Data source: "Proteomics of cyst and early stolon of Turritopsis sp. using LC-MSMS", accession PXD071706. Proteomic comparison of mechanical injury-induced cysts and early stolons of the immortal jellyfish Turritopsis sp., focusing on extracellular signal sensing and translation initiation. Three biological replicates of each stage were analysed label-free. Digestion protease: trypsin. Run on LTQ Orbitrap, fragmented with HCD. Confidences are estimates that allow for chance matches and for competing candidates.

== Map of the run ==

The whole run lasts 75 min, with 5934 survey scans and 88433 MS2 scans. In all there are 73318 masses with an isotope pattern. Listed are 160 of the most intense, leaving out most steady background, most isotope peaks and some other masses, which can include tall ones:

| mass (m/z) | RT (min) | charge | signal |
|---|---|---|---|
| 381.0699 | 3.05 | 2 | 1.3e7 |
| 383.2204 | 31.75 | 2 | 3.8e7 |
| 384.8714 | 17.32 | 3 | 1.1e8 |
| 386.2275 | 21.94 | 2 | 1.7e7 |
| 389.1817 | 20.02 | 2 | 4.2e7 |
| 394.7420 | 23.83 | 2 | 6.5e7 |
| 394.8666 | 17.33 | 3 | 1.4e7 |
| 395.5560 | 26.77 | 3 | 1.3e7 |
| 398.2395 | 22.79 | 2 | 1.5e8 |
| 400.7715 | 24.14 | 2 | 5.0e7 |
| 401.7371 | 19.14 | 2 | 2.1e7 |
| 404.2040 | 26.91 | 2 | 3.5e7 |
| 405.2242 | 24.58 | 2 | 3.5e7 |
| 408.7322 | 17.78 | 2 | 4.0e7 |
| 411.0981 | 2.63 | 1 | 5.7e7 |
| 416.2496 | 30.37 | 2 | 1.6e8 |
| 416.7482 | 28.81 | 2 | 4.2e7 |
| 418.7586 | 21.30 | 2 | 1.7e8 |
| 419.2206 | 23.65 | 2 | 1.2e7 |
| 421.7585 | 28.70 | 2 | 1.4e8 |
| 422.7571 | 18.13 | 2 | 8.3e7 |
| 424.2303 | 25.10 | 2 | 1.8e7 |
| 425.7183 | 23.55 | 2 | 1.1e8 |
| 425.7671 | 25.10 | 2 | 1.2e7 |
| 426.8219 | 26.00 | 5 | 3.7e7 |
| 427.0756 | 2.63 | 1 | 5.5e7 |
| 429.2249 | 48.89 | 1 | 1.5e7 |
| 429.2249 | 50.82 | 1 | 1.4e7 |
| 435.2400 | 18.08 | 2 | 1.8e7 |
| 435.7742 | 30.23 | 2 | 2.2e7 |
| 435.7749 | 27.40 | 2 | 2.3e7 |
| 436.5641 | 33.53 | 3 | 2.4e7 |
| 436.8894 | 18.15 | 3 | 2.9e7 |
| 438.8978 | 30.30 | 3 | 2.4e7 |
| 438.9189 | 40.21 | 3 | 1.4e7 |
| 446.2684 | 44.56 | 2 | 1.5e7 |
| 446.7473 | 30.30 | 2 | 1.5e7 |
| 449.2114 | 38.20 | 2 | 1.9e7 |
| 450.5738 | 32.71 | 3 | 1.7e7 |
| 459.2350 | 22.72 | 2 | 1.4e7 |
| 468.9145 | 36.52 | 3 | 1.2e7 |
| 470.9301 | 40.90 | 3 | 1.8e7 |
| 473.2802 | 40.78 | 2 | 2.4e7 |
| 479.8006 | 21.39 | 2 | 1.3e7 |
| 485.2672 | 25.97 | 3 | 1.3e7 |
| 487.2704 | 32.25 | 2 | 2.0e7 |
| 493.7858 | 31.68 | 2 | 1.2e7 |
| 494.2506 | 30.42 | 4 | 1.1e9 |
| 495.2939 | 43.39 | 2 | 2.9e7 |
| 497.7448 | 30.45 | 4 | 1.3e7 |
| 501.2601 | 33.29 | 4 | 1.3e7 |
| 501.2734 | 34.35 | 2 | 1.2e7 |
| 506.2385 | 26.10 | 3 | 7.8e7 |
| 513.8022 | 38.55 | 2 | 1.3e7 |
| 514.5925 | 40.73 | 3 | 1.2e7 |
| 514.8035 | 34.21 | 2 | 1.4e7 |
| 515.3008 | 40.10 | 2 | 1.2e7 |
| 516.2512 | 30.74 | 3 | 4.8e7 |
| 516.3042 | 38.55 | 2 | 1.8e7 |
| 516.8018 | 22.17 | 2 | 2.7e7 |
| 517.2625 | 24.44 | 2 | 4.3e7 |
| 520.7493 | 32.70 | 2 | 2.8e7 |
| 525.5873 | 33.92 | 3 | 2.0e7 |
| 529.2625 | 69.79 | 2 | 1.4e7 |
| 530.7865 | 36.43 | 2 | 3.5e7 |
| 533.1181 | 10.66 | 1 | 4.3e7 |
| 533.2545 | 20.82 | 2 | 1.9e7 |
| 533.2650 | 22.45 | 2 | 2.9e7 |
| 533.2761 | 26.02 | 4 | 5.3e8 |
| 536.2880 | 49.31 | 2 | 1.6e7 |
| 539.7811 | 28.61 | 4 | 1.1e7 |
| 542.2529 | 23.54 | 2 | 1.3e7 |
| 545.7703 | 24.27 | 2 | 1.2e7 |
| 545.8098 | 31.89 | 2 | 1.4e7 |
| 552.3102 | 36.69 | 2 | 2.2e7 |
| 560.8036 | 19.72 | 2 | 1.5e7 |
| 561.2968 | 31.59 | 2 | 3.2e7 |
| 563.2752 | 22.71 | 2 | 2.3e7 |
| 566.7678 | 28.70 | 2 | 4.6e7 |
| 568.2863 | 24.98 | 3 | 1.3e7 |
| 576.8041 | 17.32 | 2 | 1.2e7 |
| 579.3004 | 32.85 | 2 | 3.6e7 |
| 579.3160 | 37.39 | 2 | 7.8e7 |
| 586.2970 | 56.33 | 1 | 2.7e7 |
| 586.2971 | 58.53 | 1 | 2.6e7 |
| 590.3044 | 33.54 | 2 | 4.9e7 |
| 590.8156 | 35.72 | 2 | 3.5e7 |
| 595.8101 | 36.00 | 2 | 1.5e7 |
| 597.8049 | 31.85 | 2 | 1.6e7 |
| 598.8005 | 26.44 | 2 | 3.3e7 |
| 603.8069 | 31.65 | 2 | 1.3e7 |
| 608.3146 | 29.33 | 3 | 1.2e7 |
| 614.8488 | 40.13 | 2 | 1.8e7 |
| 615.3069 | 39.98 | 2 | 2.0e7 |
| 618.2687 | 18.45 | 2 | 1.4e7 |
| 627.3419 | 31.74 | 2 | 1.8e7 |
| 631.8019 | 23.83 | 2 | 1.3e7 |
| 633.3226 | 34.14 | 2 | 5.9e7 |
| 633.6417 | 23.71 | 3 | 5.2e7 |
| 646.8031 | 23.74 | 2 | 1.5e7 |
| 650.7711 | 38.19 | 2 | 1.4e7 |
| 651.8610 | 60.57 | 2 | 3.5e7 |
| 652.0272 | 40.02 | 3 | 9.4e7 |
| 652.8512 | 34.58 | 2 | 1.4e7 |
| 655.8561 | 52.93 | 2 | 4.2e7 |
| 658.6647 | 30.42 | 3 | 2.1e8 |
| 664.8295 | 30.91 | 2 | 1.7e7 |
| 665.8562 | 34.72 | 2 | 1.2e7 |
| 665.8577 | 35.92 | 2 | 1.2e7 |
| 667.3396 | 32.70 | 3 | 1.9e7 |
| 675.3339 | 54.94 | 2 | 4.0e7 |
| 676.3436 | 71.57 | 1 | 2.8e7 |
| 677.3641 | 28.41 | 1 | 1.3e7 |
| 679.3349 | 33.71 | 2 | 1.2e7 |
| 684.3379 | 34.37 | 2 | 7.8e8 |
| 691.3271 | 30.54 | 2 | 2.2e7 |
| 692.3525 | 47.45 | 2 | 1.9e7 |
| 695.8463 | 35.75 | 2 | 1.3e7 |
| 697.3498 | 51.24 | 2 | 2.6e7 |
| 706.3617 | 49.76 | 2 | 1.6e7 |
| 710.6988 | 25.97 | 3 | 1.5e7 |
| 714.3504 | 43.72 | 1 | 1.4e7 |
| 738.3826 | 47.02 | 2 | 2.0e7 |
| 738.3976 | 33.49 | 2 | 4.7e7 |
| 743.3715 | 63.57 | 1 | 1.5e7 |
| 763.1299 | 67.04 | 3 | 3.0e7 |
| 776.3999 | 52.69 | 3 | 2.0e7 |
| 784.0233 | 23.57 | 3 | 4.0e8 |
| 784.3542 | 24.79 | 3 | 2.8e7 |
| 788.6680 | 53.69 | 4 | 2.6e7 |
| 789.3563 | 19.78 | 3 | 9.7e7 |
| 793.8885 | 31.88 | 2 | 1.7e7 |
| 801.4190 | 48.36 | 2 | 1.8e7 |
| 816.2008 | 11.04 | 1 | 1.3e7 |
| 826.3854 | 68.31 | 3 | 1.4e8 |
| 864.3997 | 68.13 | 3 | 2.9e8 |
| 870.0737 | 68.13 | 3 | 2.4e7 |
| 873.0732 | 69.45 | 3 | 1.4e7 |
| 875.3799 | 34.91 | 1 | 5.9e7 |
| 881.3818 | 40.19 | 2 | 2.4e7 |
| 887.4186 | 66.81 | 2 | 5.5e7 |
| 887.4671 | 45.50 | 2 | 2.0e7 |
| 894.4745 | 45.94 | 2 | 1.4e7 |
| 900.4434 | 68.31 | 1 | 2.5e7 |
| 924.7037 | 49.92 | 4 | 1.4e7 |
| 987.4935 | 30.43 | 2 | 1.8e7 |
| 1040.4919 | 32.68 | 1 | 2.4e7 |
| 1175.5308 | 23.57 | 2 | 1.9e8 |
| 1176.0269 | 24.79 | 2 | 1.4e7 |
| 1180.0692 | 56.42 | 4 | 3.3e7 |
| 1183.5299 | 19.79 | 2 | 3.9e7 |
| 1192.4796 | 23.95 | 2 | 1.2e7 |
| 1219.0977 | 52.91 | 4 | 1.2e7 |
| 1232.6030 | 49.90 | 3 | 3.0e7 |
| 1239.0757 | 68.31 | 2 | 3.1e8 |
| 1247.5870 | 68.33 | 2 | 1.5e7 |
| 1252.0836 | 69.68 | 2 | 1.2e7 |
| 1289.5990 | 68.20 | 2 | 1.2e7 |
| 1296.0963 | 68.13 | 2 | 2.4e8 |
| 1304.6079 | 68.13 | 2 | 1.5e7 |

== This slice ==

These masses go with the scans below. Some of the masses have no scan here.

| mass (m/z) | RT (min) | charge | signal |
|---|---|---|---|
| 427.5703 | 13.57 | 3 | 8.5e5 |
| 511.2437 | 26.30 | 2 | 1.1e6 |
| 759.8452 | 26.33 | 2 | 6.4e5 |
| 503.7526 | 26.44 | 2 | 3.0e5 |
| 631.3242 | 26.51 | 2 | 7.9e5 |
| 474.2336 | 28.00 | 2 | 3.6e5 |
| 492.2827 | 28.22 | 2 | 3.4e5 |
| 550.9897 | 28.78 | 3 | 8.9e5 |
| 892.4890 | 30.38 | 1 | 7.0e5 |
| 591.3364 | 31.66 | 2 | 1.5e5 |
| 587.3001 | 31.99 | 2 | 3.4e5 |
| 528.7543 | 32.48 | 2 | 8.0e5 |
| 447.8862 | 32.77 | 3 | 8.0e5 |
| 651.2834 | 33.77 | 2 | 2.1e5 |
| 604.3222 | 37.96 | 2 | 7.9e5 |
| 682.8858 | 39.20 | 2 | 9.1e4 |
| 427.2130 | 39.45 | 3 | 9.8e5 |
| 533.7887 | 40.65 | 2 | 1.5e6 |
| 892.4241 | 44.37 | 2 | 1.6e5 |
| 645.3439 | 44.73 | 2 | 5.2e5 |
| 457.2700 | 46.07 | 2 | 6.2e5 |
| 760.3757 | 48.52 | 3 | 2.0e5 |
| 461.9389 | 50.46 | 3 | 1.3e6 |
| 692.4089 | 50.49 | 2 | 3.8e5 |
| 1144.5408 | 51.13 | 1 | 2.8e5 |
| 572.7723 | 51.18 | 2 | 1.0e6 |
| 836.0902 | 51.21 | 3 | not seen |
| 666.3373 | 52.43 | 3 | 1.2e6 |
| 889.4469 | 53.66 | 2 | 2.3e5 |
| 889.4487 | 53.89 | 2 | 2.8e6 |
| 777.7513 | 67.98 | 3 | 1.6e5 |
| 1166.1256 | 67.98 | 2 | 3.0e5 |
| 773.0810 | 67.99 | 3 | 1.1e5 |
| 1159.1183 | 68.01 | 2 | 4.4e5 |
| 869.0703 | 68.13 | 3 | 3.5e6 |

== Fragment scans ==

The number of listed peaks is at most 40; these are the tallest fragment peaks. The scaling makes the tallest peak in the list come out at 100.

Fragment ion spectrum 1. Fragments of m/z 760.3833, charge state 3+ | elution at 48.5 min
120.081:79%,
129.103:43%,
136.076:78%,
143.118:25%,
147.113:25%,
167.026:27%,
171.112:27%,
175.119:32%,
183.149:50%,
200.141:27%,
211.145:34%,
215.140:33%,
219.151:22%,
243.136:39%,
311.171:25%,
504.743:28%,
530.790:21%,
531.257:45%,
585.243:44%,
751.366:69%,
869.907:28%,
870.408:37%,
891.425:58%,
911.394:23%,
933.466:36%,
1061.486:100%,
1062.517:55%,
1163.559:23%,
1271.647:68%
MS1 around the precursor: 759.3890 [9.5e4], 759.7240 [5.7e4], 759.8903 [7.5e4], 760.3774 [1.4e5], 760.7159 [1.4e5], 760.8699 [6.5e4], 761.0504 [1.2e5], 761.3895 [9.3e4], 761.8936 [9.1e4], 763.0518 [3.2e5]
Proposed sequence: unassigned

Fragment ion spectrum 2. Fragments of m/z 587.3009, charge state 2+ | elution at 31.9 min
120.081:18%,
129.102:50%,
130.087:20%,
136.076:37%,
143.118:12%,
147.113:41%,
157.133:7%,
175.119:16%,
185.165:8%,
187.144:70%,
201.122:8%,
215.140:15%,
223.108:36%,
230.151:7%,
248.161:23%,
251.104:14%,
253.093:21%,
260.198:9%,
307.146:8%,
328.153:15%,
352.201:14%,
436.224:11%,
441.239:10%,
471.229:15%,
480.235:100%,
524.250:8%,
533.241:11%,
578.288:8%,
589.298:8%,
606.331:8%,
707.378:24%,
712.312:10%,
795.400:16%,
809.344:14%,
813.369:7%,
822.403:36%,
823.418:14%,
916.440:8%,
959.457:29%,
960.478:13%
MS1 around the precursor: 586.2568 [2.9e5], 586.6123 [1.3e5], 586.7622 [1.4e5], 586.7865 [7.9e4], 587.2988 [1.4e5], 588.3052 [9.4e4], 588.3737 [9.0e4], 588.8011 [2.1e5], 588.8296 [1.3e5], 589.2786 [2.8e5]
Proposed sequence: HITDTGIGMTK (99%)
Peak annotations:
* 129.10 = y1-H2O
* 147.11 = y1
* 822.40 = y8
* 707.38 = y7
* 248.16 = y2
* 130.09 = y1-NH3
* 795.40 = b8
* 352.20 = b3
* 436.22 = y4
* 606.33 = y6
* 578.29 = precursor-H2O 2+
* 589.30 = y6-NH3
* 230.15 = y2-H2O

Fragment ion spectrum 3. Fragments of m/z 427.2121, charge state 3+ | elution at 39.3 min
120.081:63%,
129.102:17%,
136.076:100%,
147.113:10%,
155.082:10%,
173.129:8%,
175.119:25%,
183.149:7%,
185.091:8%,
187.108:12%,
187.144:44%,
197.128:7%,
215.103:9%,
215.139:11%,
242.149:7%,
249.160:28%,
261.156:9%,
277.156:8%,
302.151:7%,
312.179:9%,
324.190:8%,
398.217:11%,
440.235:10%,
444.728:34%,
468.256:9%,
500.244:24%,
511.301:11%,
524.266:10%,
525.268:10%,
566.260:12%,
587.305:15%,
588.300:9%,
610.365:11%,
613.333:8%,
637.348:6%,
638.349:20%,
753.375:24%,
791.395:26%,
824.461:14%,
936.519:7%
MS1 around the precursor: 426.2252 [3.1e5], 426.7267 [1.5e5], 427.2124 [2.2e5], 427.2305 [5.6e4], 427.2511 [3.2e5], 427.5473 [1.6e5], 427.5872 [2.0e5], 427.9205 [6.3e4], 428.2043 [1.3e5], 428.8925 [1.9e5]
Proposed sequence: YLDPGFFQHR (99%)
Peak annotations:
* 136.08 = Imm-Y
* 120.08 = Imm-F
* 444.73 = y7 2+
* 249.16 = a2
* 791.40 = y6
* 175.12 = y1
* 587.31 = y4
* 440.24 = y3
* 155.08 = PG internal
* 312.18 = y2
* 277.16 = b2
* 302.15 = PGF internal

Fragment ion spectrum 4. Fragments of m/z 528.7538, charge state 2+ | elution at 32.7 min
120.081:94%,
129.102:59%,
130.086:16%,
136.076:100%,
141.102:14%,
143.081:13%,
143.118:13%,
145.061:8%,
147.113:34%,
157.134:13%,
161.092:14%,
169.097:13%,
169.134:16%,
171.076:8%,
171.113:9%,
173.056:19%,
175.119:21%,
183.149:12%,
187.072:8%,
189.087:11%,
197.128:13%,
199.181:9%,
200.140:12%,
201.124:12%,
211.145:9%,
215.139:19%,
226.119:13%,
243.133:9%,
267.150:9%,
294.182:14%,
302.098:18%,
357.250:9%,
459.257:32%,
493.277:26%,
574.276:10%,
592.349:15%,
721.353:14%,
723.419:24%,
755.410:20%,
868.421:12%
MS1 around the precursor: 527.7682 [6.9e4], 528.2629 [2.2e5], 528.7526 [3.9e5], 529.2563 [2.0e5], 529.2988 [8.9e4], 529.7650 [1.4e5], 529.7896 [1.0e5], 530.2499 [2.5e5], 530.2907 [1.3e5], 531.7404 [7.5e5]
Proposed sequence: DGEYVAQFK (99%)
Peak annotations:
* 136.08 = Imm-Y
* 120.08 = Imm-F
* 129.10 = y1-H2O
* 147.11 = y1
* 493.28 = y4
* 755.41 = y6
* 173.06 = b2
* 302.10 = b3
* 130.09 = y1-NH3
* 592.35 = y5
* 294.18 = y2
* 143.12 = VA-CO internal
* 171.11 = VA internal
* 187.07 = GE internal
* 145.06 = a2

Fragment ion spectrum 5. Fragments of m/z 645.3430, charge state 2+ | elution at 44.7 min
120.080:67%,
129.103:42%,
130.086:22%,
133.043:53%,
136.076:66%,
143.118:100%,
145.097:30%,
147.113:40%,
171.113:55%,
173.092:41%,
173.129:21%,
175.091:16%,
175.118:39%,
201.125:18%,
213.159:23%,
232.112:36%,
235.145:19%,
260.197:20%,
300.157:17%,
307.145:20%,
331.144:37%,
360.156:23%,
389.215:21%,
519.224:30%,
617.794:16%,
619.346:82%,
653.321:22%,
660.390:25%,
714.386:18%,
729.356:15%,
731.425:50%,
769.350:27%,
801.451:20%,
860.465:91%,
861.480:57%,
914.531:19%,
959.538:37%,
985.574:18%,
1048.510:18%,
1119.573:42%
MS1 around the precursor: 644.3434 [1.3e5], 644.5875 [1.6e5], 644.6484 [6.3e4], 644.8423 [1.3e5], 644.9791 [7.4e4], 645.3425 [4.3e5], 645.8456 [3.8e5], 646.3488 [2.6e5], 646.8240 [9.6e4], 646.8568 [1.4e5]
Proposed sequence: AVC(+57.02)VEAGMIALR (75%); alternatively AVC(+57.02)VEAGMLALR (20%)
I/L variants: identical fragment masses.
Peak annotations (best match):
* 143.12 = a2
* 860.47 = y8
* 171.11 = b2
* 133.04 = Imm-C(cam)
* 731.43 = y7
* 1119.57 = y10
* 175.12 = y1
* 331.14 = b3
* 959.54 = y9
* 660.39 = y6
* 300.16 = VEA internal

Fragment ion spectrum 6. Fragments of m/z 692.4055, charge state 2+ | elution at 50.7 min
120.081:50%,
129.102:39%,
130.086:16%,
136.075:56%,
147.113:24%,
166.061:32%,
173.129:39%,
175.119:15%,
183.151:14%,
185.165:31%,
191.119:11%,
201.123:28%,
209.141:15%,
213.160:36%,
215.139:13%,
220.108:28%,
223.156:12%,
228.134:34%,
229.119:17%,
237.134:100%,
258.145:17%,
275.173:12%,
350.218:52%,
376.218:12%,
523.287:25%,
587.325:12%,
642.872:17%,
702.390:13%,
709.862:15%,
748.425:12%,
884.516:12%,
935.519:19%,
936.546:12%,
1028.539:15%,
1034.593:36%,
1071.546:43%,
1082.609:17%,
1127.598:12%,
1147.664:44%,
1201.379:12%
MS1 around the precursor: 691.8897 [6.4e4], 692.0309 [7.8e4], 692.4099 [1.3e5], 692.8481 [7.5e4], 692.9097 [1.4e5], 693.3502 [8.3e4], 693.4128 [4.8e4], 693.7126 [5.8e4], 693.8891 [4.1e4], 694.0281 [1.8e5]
Proposed sequence: VHLVALDIFTQK (99%)
Peak annotations:
* 237.13 = b2
* 350.22 = b3
* 120.08 = Imm-F
* 1147.66 = y10
* 129.10 = y1-H2O
* 1034.59 = y9
* 213.16 = LV internal
* 185.17 = LV-CO internal
* 201.12 = LD-CO internal
* 523.29 = y4
* 147.11 = y1
* 935.52 = y8
* 642.87 = y11 2+
* 258.15 = y2-NH3
* 229.12 = LD internal
* 130.09 = y1-NH3
* 209.14 = a2
* 275.17 = y2
* 748.43 = b7
* 376.22 = y3

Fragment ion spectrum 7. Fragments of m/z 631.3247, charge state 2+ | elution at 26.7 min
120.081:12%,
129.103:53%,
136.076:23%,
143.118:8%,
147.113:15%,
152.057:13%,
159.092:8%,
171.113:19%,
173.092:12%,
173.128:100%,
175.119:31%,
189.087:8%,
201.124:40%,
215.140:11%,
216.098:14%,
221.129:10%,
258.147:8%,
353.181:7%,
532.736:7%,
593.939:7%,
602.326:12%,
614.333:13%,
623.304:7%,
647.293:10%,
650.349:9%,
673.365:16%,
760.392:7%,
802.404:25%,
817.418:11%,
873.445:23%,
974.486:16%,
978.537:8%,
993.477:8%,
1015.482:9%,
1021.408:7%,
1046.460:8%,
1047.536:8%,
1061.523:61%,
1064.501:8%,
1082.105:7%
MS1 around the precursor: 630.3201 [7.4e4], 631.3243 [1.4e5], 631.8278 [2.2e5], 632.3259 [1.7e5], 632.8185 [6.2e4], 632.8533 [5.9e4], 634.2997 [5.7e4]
Proposed sequence: TVSTAEAQELGR (99%)
Peak annotations:
* 173.13 = a2
* 1061.52 = y10
* 201.12 = b2
* 175.12 = y1
* 802.40 = y7
* 873.45 = y8
* 171.11 = LG internal
* 673.37 = y6
* 974.49 = y9
* 173.09 = TA internal
* 602.33 = y5
* 143.12 = LG-CO internal
* 189.09 = ST internal

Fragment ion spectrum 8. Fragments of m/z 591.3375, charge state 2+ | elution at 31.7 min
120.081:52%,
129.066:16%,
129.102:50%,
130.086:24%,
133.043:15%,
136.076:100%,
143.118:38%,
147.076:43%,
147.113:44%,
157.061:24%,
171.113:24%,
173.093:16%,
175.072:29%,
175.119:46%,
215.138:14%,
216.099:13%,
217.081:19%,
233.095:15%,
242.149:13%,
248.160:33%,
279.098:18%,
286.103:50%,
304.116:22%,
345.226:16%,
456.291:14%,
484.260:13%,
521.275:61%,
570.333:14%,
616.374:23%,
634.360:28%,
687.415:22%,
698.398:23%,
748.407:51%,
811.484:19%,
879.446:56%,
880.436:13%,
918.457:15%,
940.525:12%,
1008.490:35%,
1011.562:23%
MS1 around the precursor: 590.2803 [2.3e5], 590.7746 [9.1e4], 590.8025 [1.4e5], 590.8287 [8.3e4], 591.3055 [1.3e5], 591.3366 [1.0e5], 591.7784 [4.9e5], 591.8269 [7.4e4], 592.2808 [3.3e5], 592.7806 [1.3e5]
Proposed sequence: AVAELQNPAIR (99%)
Peak annotations:
* 175.12 = y1
* 143.12 = a2
* 171.11 = b2
* 698.40 = y6
* 1011.56 = y9
* 811.48 = y7
* 570.33 = y5
* 456.29 = y4
* 242.15 = b3
* 940.53 = y8

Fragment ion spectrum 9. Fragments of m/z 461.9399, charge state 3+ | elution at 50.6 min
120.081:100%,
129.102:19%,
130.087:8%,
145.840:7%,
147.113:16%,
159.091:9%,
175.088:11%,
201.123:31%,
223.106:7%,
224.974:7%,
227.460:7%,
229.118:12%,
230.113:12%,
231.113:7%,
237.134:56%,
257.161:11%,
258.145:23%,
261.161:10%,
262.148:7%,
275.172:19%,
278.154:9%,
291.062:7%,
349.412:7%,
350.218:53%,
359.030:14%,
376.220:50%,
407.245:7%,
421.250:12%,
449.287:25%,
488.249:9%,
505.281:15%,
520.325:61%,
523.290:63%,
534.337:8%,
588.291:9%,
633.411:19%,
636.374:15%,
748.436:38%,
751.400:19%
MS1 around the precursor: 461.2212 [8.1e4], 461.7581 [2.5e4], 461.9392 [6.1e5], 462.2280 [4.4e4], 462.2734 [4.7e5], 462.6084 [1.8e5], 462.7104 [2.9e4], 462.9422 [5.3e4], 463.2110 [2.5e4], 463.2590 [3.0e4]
The same neutral mass as scan 6, at another charge and at about the same time. Shared peaks include that scan's b2, b3, b7, y1, y2, y3 and y4.
Proposed sequence: VHLVALDIFTQK (99%)
Peak annotations:
* 120.08 = Imm-F
* 523.29 = y4
* 520.33 = b5
* 237.13 = b2
* 350.22 = b3
* 376.22 = y3
* 748.44 = b7
* 201.12 = LD-CO internal
* 449.29 = b4
* 258.15 = y2-NH3
* 751.40 = y6
* 129.10 = y1-H2O
* 275.17 = y2
* 633.41 = b6
* 147.11 = y1
* 636.37 = y5
* 505.28 = y4-H2O
* 229.12 = LD internal
* 230.11 = TQ internal
* 257.16 = y2-H2O
* 261.16 = IF internal
* 130.09 = y1-NH3
* 262.15 = y4 2+

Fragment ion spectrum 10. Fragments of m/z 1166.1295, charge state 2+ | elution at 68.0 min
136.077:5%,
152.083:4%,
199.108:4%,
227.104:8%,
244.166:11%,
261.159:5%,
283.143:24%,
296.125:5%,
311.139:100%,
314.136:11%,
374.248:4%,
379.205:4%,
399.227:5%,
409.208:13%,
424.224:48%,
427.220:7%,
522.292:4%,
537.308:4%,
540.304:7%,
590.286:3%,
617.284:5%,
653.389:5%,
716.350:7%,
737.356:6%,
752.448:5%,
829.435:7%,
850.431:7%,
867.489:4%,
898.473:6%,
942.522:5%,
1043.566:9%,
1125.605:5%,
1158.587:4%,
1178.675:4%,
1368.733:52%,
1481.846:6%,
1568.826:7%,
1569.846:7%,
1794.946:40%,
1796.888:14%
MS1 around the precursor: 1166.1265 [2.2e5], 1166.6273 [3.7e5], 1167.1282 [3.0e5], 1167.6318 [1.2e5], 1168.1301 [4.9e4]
Proposed sequence: no peptide assigned

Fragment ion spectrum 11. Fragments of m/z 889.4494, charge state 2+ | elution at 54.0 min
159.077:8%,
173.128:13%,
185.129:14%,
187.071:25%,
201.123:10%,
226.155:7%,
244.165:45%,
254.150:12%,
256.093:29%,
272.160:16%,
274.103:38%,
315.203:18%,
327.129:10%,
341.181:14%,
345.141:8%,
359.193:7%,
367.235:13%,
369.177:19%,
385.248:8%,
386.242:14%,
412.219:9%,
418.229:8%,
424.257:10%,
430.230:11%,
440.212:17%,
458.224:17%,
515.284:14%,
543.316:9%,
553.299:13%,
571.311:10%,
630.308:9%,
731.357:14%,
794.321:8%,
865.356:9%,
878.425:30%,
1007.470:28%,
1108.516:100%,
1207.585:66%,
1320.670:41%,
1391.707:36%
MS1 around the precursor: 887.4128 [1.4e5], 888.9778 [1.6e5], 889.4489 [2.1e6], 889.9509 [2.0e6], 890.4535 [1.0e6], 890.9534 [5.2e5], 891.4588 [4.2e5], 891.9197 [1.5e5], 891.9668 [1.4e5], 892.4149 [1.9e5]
Proposed sequence: GESIALVTEFTDEVAS(-18.01)K (75%); alternatively GESIALVTEFTDE(-18.01)VASK (10%)
The fragments leave the site open.
Peak annotations (best match):
* 1108.52 = y10
* 1207.59 = y11
* 1320.67 = y12
* 274.10 = b3
* 1391.71 = y13
* 878.43 = y8
* 256.09 = b3-H2O
* 1007.47 = y9
* 187.07 = b2
* 369.18 = b4-H2O
* 458.22 = b5
* 440.21 = b5-H2O
* 272.16 = SIA internal
* 515.28 = y5
* 731.36 = y7
* 386.24 = y4
* 185.13 = IA internal
* 173.13 = SI-CO internal
* 553.30 = b6-H2O
* 254.15 = SIA-H2O internal
* 430.23 = a5
* 571.31 = b6
* 201.12 = SI internal
* 543.32 = a6
* 630.31 = y6
* 385.25 = SIAL internal
* 159.08 = a2

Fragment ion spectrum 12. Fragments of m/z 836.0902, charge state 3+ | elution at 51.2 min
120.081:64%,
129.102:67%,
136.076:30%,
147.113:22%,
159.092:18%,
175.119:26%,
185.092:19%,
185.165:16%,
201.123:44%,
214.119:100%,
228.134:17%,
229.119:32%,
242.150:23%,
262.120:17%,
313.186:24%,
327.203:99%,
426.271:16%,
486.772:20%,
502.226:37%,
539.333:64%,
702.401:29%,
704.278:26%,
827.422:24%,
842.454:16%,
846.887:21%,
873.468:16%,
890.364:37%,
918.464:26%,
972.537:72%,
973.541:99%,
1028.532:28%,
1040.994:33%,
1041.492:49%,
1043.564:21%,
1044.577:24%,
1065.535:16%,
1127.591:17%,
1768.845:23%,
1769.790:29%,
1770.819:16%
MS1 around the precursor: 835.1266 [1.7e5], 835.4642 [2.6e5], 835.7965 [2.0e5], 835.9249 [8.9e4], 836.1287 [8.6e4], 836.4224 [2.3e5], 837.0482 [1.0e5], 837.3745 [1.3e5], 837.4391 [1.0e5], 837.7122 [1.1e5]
Proposed sequence: TPKVNTPSTADLYKYMSLAYDK (10%); alternatively AK(+42.01)AAAIGIDLGTTYSC(+57.02)VGVFQHGK (10%); alternatively (+42.01)-AKAAAIGIDLGTTYSC(+57.02)VGVFQHGK (10%)
Peak annotations (best match):
* 327.20 = b3
* 129.10 = y1-H2O
* 1041.49 = y18 2+ M+1
* 1040.99 = y18 2+
* 136.08 = Imm-Y
* 1768.85 = y15
* 147.11 = y1
* 426.27 = b4

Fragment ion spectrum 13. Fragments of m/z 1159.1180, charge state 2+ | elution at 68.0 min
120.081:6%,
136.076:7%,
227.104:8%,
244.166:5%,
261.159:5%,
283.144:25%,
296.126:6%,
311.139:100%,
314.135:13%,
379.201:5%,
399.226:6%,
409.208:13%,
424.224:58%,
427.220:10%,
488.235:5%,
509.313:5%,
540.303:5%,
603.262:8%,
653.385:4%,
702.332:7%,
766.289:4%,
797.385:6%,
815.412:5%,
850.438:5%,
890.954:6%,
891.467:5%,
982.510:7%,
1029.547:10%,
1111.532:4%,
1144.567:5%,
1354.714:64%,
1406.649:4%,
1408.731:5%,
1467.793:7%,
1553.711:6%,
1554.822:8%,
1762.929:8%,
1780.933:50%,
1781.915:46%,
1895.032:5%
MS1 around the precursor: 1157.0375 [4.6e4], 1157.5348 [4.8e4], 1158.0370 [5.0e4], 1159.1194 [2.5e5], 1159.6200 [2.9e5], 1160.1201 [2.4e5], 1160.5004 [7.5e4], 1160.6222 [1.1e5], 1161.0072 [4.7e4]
Proposed sequence: YFILPESLPLDTLLVDDEPK (99%)
Peak annotations:
* 311.14 = b2
* 1354.71 = y12
* 424.22 = b3
* 1780.93 = y16
* 283.14 = a2
* 314.14 = PES internal
* 427.22 = LPES internal
* 1029.55 = y9
* 1554.82 = y14
* 603.26 = y5
* 1762.93 = y16-H2O
* 227.10 = PE internal
* 702.33 = y6
* 1467.79 = y13
* 136.08 = Imm-Y
* 296.13 = PES-H2O internal
* 120.08 = Imm-F
* 890.95 = y16 2+
* 815.41 = y7
* 488.24 = y4
* 244.17 = y2
* 850.44 = b7
* 540.30 = PLDTL internal
* 261.16 = FI internal
* 1144.57 = y10
* 653.39 = PLDTLL internal

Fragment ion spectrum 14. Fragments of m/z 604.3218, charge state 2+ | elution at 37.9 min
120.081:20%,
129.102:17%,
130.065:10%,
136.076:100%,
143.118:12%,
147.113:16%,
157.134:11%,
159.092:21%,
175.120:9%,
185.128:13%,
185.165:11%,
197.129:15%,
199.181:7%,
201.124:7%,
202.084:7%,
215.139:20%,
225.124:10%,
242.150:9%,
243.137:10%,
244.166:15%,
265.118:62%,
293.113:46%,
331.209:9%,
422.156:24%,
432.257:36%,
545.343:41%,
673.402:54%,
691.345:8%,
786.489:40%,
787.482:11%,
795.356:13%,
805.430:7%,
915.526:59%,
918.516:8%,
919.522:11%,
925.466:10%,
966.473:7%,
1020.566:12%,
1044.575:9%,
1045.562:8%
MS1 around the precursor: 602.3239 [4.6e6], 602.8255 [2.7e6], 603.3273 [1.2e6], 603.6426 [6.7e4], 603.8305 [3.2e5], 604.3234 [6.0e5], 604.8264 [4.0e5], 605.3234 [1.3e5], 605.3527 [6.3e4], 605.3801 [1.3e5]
Proposed sequence: YEELREQLK (99%)
Peak annotations:
* 136.08 = Imm-Y
* 265.12 = a2
* 915.53 = y7
* 673.40 = y5
* 293.11 = b2
* 786.49 = y6
* 422.16 = b3
* 129.10 = y1-H2O
* 147.11 = y1
* 242.15 = QL internal
* 1044.58 = y8
* 691.35 = b5

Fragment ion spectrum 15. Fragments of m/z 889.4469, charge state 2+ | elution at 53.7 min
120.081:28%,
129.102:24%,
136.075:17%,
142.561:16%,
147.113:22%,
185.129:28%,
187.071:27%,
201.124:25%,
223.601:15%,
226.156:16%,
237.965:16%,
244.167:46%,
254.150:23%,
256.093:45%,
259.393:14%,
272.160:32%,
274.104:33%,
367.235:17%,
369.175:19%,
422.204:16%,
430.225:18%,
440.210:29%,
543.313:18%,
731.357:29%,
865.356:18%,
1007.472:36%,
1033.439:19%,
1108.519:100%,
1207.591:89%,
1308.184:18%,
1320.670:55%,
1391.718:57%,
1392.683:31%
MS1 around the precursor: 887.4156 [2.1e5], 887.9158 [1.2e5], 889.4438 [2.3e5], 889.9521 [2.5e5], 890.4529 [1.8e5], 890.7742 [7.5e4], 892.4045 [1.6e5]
Proposed sequence: GESIALVTEFTDE(-18.01)VASK (35%); alternatively GESIALVTEFT(-18.01)DEVASK (25%); alternatively GESIALVTEFTDEVAS(-18.01)K (15%); alternatively GESIALVTEFTD(-18.01)EVASK (10%)
The fragments leave the site open.
Peak annotations (best match):
* 1108.52 = y10
* 1207.59 = y11
* 1391.72 = y13
* 1320.67 = y12
* 256.09 = b3-H2O
* 1007.47 = y9
* 274.10 = b3
* 272.16 = SIA internal
* 731.36 = y7
* 440.21 = b5-H2O
* 120.08 = Imm-F
* 185.13 = IA internal
* 187.07 = b2
* 201.12 = SI internal
* 129.10 = y1-H2O
* 254.15 = SIA-H2O internal
* 147.11 = y1
* 369.18 = b4-H2O

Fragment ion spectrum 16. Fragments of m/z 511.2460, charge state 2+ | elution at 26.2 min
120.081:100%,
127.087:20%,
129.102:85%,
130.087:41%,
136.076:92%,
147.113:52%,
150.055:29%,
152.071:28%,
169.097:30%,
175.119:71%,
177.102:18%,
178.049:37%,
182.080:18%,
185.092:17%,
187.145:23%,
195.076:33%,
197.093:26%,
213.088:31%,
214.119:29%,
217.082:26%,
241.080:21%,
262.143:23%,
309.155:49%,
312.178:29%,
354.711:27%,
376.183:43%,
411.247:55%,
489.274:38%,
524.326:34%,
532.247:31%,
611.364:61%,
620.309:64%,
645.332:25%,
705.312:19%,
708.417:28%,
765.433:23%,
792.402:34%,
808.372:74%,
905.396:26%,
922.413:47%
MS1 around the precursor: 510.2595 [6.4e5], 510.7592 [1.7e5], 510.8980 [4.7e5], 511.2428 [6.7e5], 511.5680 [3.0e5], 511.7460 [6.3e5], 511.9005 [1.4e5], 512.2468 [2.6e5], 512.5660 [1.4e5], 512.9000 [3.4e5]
Proposed sequence: VNGMMLNDK (99%)
Peak annotations:
* 129.10 = y1-H2O
* 808.37 = y7
* 620.31 = y5
* 147.11 = y1
* 922.41 = y8
* 376.18 = y3
* 130.09 = y1-NH3
* 489.27 = y4
* 214.12 = b2
* 905.40 = y8-NH3
* 197.09 = b2-NH3
* 262.14 = y2

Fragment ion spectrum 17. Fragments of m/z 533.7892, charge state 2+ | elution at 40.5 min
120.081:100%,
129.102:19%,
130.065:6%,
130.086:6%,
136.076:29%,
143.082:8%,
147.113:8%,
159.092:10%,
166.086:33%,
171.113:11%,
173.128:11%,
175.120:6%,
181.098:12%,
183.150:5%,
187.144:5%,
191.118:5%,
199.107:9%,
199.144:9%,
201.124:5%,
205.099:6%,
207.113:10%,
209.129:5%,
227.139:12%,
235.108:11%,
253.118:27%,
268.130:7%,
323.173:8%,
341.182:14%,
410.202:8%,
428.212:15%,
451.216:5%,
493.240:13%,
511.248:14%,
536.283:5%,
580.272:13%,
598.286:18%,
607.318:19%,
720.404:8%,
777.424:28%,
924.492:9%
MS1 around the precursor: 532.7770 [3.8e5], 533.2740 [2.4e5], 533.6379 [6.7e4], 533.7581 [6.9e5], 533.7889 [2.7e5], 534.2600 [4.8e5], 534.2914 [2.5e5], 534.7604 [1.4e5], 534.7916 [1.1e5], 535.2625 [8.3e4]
Proposed sequence: AAFGLANAGFK (99%)
Peak annotations:
* 120.08 = Imm-F
* 777.42 = y8
* 607.32 = y6
* 129.10 = y1-H2O
* 924.49 = y9
* 147.11 = y1
* 143.08 = b2
* 720.40 = y7
* 130.09 = y1-NH3
* 536.28 = y5

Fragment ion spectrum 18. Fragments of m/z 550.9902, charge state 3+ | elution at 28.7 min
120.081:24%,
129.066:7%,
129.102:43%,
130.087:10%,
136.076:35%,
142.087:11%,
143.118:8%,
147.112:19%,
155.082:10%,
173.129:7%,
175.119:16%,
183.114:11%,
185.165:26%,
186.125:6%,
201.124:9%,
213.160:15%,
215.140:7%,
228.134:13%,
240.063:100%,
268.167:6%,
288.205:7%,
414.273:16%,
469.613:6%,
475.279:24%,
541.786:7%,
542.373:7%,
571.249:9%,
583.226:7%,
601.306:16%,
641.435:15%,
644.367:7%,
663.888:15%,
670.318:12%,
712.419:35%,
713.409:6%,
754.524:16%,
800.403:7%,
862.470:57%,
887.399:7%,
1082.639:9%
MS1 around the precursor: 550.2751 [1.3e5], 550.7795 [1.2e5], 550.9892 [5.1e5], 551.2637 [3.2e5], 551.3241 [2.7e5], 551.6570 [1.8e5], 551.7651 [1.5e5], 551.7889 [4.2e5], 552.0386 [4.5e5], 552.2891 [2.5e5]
Proposed sequence: GAVPGSTGGNVIVKPAVK (90%)
Peak annotations:
* 129.10 = y1-H2O
* 712.42 = y15 2+
* 475.28 = y15 3+
* 147.11 = y1
* 754.52 = y7
* 414.27 = y4
* 641.44 = y6
* 663.89 = y14 2+
* 228.13 = b3
* 130.09 = y1-NH3
* 129.07 = b2
* 542.37 = y5
* 268.17 = AVP internal

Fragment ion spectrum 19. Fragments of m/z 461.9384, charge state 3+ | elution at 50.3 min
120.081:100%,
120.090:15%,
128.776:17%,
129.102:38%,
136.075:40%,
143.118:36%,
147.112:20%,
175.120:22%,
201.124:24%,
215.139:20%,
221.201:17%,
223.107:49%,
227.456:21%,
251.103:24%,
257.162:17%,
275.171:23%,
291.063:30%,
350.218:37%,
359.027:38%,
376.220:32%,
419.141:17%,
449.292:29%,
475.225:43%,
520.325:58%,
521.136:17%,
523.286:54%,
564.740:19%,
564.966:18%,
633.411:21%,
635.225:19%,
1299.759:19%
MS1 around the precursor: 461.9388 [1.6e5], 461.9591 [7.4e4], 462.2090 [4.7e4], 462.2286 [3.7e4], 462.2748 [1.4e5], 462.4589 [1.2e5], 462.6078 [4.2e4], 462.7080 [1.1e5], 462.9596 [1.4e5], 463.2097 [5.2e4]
The same neutral mass as scan 6, in a different charge state and at about the same time. The peaks in common include scan 6's b3, y1, y2, y3 and y4.
Proposed sequence: VHLVALDIFTQK (99%)
Peak annotations:
* 120.08 = Imm-F
* 520.33 = b5
* 523.29 = y4
* 129.10 = y1-H2O
* 350.22 = b3
* 376.22 = y3
* 449.29 = b4
* 275.17 = y2
* 633.41 = b6
* 147.11 = y1
* 257.16 = y2-H2O

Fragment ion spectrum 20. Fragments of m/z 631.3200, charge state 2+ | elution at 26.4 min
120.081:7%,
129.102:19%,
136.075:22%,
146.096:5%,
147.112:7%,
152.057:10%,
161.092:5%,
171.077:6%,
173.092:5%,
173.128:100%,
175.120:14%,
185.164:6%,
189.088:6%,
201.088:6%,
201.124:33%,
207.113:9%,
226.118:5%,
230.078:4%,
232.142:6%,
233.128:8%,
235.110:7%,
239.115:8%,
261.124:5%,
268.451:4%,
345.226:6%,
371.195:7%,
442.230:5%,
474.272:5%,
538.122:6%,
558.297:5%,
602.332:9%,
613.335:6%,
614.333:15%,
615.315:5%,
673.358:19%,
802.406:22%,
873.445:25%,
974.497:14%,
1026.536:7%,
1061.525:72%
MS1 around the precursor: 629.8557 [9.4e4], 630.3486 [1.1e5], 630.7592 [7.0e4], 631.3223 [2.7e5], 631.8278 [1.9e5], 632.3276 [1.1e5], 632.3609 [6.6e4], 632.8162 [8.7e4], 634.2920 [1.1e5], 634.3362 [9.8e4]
Same precursor as scan 7 and at about the same time. Shared peaks include scan 7's b2, y1, y5, y6, y7, y8, y9 and y10.
Proposed sequence: TVSTAEAQELGR (99%)
Peak annotations:
* 173.13 = a2
* 1061.53 = y10
* 201.12 = b2
* 873.45 = y8
* 802.41 = y7
* 673.36 = y6
* 175.12 = y1
* 974.50 = y9
* 602.33 = y5
* 371.20 = b4-H2O
* 232.14 = y2
* 345.23 = y3
* 201.09 = AE internal
* 171.08 = ST-H2O internal
* 189.09 = ST internal
* 474.27 = y4
* 161.09 = ST-CO internal
* 442.23 = b5-H2O
* 173.09 = TA internal

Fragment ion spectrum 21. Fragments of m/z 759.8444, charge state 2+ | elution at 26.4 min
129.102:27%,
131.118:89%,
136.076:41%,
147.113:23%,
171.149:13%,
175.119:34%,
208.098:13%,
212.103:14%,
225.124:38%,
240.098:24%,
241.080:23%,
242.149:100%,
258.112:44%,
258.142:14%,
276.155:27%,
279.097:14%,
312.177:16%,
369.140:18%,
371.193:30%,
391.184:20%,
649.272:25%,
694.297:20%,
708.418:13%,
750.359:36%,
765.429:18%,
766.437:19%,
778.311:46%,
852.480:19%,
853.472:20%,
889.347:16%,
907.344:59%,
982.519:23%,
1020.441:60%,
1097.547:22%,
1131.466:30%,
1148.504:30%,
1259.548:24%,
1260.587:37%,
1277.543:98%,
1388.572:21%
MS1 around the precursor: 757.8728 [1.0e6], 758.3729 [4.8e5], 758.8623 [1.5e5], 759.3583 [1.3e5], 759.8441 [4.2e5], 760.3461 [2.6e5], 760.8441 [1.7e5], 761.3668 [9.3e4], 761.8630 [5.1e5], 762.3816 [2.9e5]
Proposed sequence: LQEQLEEEEDEK (99%)
Peak annotations:
* 242.15 = b2
* 1277.54 = y10
* 1020.44 = y8
* 907.34 = y7
* 778.31 = y6
* 258.11 = QE internal
* 225.12 = b2-NH3
* 371.19 = b3
* 1131.47 = y9-NH3
* 1148.50 = y9
* 129.10 = y1-H2O
* 276.16 = y2
* 649.27 = y5
* 1259.55 = y10-H2O
* 240.10 = QE-H2O internal
* 147.11 = y1
* 1388.57 = y11-NH3
* 694.30 = y11-H2O 2+
* 391.18 = y3
* 889.35 = y7-H2O
* 258.14 = y2-H2O

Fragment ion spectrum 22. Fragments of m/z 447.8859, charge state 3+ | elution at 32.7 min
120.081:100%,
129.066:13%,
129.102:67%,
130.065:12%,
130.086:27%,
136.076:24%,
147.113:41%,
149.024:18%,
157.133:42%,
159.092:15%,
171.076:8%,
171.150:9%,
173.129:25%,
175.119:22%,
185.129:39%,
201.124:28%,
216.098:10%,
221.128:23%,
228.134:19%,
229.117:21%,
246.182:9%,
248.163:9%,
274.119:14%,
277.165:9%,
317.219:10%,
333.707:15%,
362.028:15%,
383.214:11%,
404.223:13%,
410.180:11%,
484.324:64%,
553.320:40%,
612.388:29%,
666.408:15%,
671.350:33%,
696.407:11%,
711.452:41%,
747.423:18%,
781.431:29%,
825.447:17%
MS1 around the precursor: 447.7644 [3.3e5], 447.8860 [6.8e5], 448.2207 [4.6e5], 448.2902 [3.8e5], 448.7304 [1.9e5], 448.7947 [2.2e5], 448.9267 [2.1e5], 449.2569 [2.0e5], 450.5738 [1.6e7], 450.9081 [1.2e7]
Proposed sequence: TNDWEEHLAVK (99%)
Peak annotations:
* 129.10 = y1-H2O
* 147.11 = y1
* 130.09 = y1-NH3
* 825.45 = y7
* 159.09 = Imm-W
* 404.22 = y7-H2O 2+
* 696.41 = y6
* 216.10 = b2
* 317.22 = y3
* 246.18 = y2

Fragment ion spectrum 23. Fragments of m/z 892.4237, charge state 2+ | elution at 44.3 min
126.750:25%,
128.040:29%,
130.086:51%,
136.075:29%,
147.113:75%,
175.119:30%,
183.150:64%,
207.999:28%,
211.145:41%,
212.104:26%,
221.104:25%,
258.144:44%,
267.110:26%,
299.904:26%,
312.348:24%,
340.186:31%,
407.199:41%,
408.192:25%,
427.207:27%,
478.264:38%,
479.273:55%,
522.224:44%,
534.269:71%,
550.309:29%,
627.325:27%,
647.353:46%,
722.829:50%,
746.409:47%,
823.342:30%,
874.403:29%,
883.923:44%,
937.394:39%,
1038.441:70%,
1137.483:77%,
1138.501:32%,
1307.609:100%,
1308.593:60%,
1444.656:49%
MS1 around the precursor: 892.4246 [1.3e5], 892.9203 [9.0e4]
Proposed sequence: PIEHGIVTNWDDMEK (99%)
Peak annotations:
* 1307.61 = y11
* 1137.48 = y9
* 147.11 = y1
* 534.27 = b5
* 183.15 = a2
* 130.09 = y1-NH3
* 722.83 = y12 2+
* 1444.66 = y12
* 746.41 = b7
* 647.35 = b6
* 522.22 = y4
* 883.92 = precursor-NH3 2+
* 258.14 = y2-H2O
* 407.20 = y3
* 211.15 = b2
* 340.19 = b3
* 823.34 = y6
* 267.11 = EH internal

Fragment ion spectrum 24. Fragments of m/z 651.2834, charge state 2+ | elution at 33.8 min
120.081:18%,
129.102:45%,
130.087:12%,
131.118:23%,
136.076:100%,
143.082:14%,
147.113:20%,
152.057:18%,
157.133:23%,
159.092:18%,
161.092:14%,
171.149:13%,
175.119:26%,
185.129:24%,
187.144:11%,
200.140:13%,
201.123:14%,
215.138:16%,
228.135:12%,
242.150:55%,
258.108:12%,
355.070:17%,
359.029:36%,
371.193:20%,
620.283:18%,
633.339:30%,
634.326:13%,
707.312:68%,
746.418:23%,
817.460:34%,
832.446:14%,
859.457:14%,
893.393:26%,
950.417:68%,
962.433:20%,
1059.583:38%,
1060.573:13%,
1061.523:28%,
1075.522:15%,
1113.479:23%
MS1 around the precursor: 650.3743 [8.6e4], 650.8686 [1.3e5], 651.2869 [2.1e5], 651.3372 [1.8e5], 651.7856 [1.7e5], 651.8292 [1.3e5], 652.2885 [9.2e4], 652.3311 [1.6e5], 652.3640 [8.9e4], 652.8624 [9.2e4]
Proposed sequence: STYGWSANMER (99%)
Peak annotations:
* 136.08 = Imm-Y
* 707.31 = y6
* 950.42 = y8
* 175.12 = y1
* 893.39 = y7
* 1113.48 = y9
* 159.09 = Imm-W
* 620.28 = y5
* 161.09 = a2

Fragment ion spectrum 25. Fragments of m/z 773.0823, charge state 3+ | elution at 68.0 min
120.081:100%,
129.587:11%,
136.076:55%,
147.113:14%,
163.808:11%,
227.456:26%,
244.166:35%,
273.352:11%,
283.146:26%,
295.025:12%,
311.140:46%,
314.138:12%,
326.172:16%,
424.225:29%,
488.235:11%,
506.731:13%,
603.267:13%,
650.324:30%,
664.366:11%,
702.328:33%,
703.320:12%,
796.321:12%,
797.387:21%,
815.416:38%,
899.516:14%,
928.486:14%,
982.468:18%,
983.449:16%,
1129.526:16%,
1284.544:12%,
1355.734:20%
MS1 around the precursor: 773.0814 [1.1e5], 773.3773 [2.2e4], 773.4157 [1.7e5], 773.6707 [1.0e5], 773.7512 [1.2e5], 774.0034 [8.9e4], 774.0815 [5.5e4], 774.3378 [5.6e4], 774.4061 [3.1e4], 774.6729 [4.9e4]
Same neutral mass as scan 13, at another charge and at about the same time. Shared peaks include that scan's b2, b3, y2, y4, y5, y6 and y7.
Proposed sequence: YFILPESLPLDTLLVDDEPK (90%)
Peak annotations:
* 120.08 = Imm-F
* 136.08 = Imm-Y
* 311.14 = b2
* 815.42 = y7
* 244.17 = y2
* 702.33 = y6
* 424.23 = b3
* 283.15 = a2
* 326.17 = PLD internal
* 928.49 = y8
* 147.11 = y1
* 603.27 = y5
* 314.14 = PES internal
* 488.24 = y4

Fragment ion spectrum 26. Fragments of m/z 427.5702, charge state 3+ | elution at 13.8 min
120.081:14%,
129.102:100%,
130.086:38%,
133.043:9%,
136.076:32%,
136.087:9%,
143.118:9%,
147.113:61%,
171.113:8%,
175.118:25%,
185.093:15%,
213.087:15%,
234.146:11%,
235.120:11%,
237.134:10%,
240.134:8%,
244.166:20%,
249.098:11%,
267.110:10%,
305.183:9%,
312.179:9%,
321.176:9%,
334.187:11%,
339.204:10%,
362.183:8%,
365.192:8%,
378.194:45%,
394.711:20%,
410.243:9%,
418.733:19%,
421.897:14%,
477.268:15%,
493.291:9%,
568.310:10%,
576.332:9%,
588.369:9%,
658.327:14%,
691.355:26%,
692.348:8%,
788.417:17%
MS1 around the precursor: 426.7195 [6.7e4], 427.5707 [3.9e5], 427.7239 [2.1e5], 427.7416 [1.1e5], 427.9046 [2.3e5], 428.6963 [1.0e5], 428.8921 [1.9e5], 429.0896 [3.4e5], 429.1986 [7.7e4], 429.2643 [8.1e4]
Proposed sequence: KQVHPDVGVSSK (99%)
Peak annotations:
* 129.10 = y1-H2O
* 147.11 = y1
* 130.09 = y1-NH3
* 691.36 = y7
* 394.71 = y8 2+
* 788.42 = y8
* 477.27 = y5
* 421.90 = precursor-NH3 3+
* 234.15 = y2
* 334.19 = VHP internal
* 339.20 = b3-NH3
* 576.33 = y6
* 321.18 = y3
* 493.29 = b4
* 240.13 = b2-NH3
* 365.19 = QVH internal

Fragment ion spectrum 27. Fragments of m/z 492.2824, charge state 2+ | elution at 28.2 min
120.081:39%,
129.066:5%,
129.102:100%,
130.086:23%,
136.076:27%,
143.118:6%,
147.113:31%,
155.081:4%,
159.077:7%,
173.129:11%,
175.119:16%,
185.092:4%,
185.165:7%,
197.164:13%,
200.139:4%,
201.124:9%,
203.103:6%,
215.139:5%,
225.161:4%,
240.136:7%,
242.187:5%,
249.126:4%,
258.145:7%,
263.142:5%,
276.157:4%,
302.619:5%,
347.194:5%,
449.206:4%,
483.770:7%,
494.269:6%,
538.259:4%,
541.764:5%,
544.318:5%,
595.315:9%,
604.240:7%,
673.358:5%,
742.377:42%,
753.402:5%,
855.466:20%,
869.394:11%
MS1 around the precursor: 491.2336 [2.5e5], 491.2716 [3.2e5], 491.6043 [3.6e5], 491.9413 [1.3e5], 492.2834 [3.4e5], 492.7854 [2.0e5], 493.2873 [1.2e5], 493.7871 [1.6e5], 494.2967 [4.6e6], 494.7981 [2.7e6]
Proposed sequence: KIFTFAEK (99%)
Peak annotations:
* 129.10 = y1-H2O
* 742.38 = y6
* 120.08 = Imm-F
* 147.11 = y1
* 130.09 = y1-NH3
* 855.47 = y7
* 595.32 = y5
* 258.15 = y2-H2O
* 483.77 = precursor-NH3 2+
* 494.27 = y4
* 347.19 = y3
* 242.19 = b2
* 276.16 = y2
* 225.16 = b2-NH3
* 449.21 = TFAE internal
* 249.13 = FT internal

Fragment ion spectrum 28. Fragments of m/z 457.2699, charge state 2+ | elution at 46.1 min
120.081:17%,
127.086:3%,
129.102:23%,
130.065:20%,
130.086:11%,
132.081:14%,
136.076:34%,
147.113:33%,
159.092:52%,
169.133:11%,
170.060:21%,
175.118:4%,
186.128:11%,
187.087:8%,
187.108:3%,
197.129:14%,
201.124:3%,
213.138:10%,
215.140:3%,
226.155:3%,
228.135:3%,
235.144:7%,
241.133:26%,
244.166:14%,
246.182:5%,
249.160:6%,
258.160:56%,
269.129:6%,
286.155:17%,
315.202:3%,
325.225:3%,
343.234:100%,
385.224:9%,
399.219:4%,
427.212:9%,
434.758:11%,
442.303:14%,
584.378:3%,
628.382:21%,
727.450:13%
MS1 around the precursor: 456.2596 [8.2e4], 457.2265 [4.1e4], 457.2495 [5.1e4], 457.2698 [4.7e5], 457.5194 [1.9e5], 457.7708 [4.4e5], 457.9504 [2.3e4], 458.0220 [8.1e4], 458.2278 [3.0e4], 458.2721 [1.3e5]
Proposed sequence: WVWVPVK (99%)
Peak annotations:
* 343.23 = y3
* 258.16 = a2
* 159.09 = Imm-W
* 147.11 = y1
* 129.10 = y1-H2O
* 628.38 = y5
* 286.16 = b2
* 197.13 = VP internal
* 442.30 = y4
* 727.45 = y6
* 130.09 = y1-NH3
* 169.13 = VP-CO internal
* 385.22 = VWV internal
* 246.18 = y2
* 325.23 = y3-H2O

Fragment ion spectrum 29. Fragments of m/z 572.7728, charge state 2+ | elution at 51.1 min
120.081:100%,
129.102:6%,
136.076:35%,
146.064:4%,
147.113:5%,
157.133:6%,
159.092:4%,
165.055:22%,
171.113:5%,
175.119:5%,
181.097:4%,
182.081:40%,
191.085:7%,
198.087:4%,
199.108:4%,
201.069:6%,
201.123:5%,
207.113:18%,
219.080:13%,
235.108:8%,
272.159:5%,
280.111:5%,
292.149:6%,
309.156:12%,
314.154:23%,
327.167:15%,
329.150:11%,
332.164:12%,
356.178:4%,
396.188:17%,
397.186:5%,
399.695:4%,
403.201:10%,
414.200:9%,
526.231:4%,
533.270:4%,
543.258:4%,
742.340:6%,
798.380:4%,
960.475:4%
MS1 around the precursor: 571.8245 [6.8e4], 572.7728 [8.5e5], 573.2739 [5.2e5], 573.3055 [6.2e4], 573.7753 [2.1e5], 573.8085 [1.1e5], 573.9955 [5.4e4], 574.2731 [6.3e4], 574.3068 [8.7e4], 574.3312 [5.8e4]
Proposed sequence: MSLAPTQSFY (99%)
Peak annotations:
* 120.08 = Imm-F
* 182.08 = y1
* 136.08 = Imm-Y
* 314.15 = b3-H2O
* 207.11 = SF-CO internal
* 327.17 = PTQ internal
* 219.08 = b2
* 332.16 = b3
* 309.16 = PTQ-H2O internal
* 329.15 = y2
* 403.20 = b4
* 414.20 = PTQS internal
* 235.11 = SF internal
* 191.09 = a2
* 201.07 = b2-H2O
* 742.34 = y6
* 201.12 = SL internal
* 171.11 = PT-CO internal
* 272.16 = SLA internal
* 199.11 = PT internal
* 526.23 = y4-H2O
* 798.38 = b8-H2O
* 181.10 = PT-H2O internal

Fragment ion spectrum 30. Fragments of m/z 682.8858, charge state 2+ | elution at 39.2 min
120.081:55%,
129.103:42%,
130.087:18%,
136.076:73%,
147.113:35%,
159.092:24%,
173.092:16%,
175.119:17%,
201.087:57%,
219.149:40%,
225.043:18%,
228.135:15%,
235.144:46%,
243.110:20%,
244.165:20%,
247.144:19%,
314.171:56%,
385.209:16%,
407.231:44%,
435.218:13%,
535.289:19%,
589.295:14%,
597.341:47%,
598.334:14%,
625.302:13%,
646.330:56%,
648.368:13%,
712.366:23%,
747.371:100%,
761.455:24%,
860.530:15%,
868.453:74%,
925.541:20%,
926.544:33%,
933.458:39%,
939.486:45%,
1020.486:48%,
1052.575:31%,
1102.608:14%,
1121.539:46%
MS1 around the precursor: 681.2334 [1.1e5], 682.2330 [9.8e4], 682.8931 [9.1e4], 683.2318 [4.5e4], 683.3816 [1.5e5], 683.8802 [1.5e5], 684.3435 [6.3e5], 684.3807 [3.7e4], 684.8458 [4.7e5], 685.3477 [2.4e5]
Proposed sequence: YVNQVIIGAPYK (99%)
Peak annotations:
* 136.08 = Imm-Y
* 235.14 = a2
* 407.23 = y3
* 129.10 = y1-H2O
* 147.11 = y1
* 761.46 = y7
* 535.29 = y5
* 130.09 = y1-NH3
* 860.53 = y8
* 1102.61 = y10
* 648.37 = y6

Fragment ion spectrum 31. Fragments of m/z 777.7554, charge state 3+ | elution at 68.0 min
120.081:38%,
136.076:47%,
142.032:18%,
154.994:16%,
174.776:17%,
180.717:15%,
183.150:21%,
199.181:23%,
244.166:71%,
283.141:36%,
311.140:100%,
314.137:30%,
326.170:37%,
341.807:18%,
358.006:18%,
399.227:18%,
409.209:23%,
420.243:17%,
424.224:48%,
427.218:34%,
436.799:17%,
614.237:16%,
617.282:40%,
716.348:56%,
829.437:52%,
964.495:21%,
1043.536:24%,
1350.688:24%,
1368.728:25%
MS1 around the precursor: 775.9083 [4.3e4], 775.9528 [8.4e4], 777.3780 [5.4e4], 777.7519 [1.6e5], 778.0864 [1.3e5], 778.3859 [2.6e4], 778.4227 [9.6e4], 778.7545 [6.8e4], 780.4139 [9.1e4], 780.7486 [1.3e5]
Proposed sequence: unidentified

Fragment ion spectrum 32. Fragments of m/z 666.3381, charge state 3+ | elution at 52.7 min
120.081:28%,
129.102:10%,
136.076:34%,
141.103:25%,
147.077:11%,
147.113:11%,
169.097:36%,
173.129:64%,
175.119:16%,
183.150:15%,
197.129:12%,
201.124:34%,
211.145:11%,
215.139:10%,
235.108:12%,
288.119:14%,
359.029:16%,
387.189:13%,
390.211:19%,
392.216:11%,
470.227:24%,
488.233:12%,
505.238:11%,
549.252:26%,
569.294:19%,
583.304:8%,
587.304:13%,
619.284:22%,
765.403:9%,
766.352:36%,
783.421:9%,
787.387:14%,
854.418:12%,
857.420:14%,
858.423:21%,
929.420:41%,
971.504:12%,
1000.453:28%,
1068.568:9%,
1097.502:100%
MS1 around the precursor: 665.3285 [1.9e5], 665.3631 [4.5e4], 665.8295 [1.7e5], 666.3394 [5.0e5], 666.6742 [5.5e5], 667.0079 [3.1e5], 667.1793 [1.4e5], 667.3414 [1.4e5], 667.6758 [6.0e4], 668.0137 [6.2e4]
Proposed sequence: SITDAVITVPAYFNDSQR (99%)
Peak annotations:
* 1097.50 = y9
* 173.13 = a2
* 929.42 = y7
* 766.35 = y6
* 169.10 = PA internal
* 136.08 = Imm-Y
* 201.12 = b2
* 1000.45 = y8
* 120.08 = Imm-F
* 549.25 = y9 2+
* 141.10 = PA-CO internal
* 470.23 = b5-H2O
* 619.28 = y5
* 390.21 = y3
* 569.29 = b6-H2O
* 175.12 = y1
* 288.12 = TDA internal
* 387.19 = TDAV internal
* 587.30 = b6
* 488.23 = b5
* 197.13 = VP internal
* 235.11 = AY internal
* 505.24 = y4
* 215.14 = IT internal
* 783.42 = b8-H2O

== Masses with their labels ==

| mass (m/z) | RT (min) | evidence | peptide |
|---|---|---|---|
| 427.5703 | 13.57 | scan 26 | KQVHPDVGVSSK |
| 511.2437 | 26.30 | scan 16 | VNGMMLNDK |
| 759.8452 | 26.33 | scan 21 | LQEQLEEEEDEK |
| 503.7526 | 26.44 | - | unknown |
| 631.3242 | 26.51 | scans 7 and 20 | TVSTAEAQELGR |
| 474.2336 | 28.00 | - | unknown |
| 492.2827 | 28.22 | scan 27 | KIFTFAEK |
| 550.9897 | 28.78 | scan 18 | GAVPGSTGGNVIVKPAVK |
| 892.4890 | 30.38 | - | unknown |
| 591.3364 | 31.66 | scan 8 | AVAELQNPAIR |
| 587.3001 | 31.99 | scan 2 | HITDTGIGMTK |
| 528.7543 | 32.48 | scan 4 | DGEYVAQFK |
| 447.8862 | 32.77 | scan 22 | TNDWEEHLAVK |
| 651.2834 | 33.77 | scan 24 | STYGWSANMER |
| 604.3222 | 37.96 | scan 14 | YEELREQLK |
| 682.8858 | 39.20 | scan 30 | YVNQVIIGAPYK |
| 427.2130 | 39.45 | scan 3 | YLDPGFFQHR |
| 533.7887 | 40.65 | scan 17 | AAFGLANAGFK |
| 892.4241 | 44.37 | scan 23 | PIEHGIVTNWDDMEK |
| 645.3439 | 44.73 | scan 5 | AVC(+57.02)VEAGMIALR (I or L uncertain) |
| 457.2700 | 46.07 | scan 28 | WVWVPVK |
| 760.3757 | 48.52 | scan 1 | unknown |
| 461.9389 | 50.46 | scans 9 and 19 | VHLVALDIFTQK |
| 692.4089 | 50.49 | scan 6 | VHLVALDIFTQK |
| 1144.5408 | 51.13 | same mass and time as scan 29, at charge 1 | MSLAPTQSFY |
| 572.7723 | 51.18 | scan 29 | MSLAPTQSFY |
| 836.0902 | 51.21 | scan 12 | TPKVNTPSTADLYKYMSLAYDK (only a guess) |
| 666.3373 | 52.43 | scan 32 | SITDAVITVPAYFNDSQR |
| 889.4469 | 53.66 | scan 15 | GESIALVTEFTDE(-18.01)VASK (site uncertain) |
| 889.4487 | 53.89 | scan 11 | GESIALVTEFTDEVAS(-18.01)K (site uncertain) |
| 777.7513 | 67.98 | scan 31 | unknown |
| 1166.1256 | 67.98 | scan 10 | unknown |
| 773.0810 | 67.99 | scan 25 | YFILPESLPLDTLLVDDEPK |
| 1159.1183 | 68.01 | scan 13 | YFILPESLPLDTLLVDDEPK |
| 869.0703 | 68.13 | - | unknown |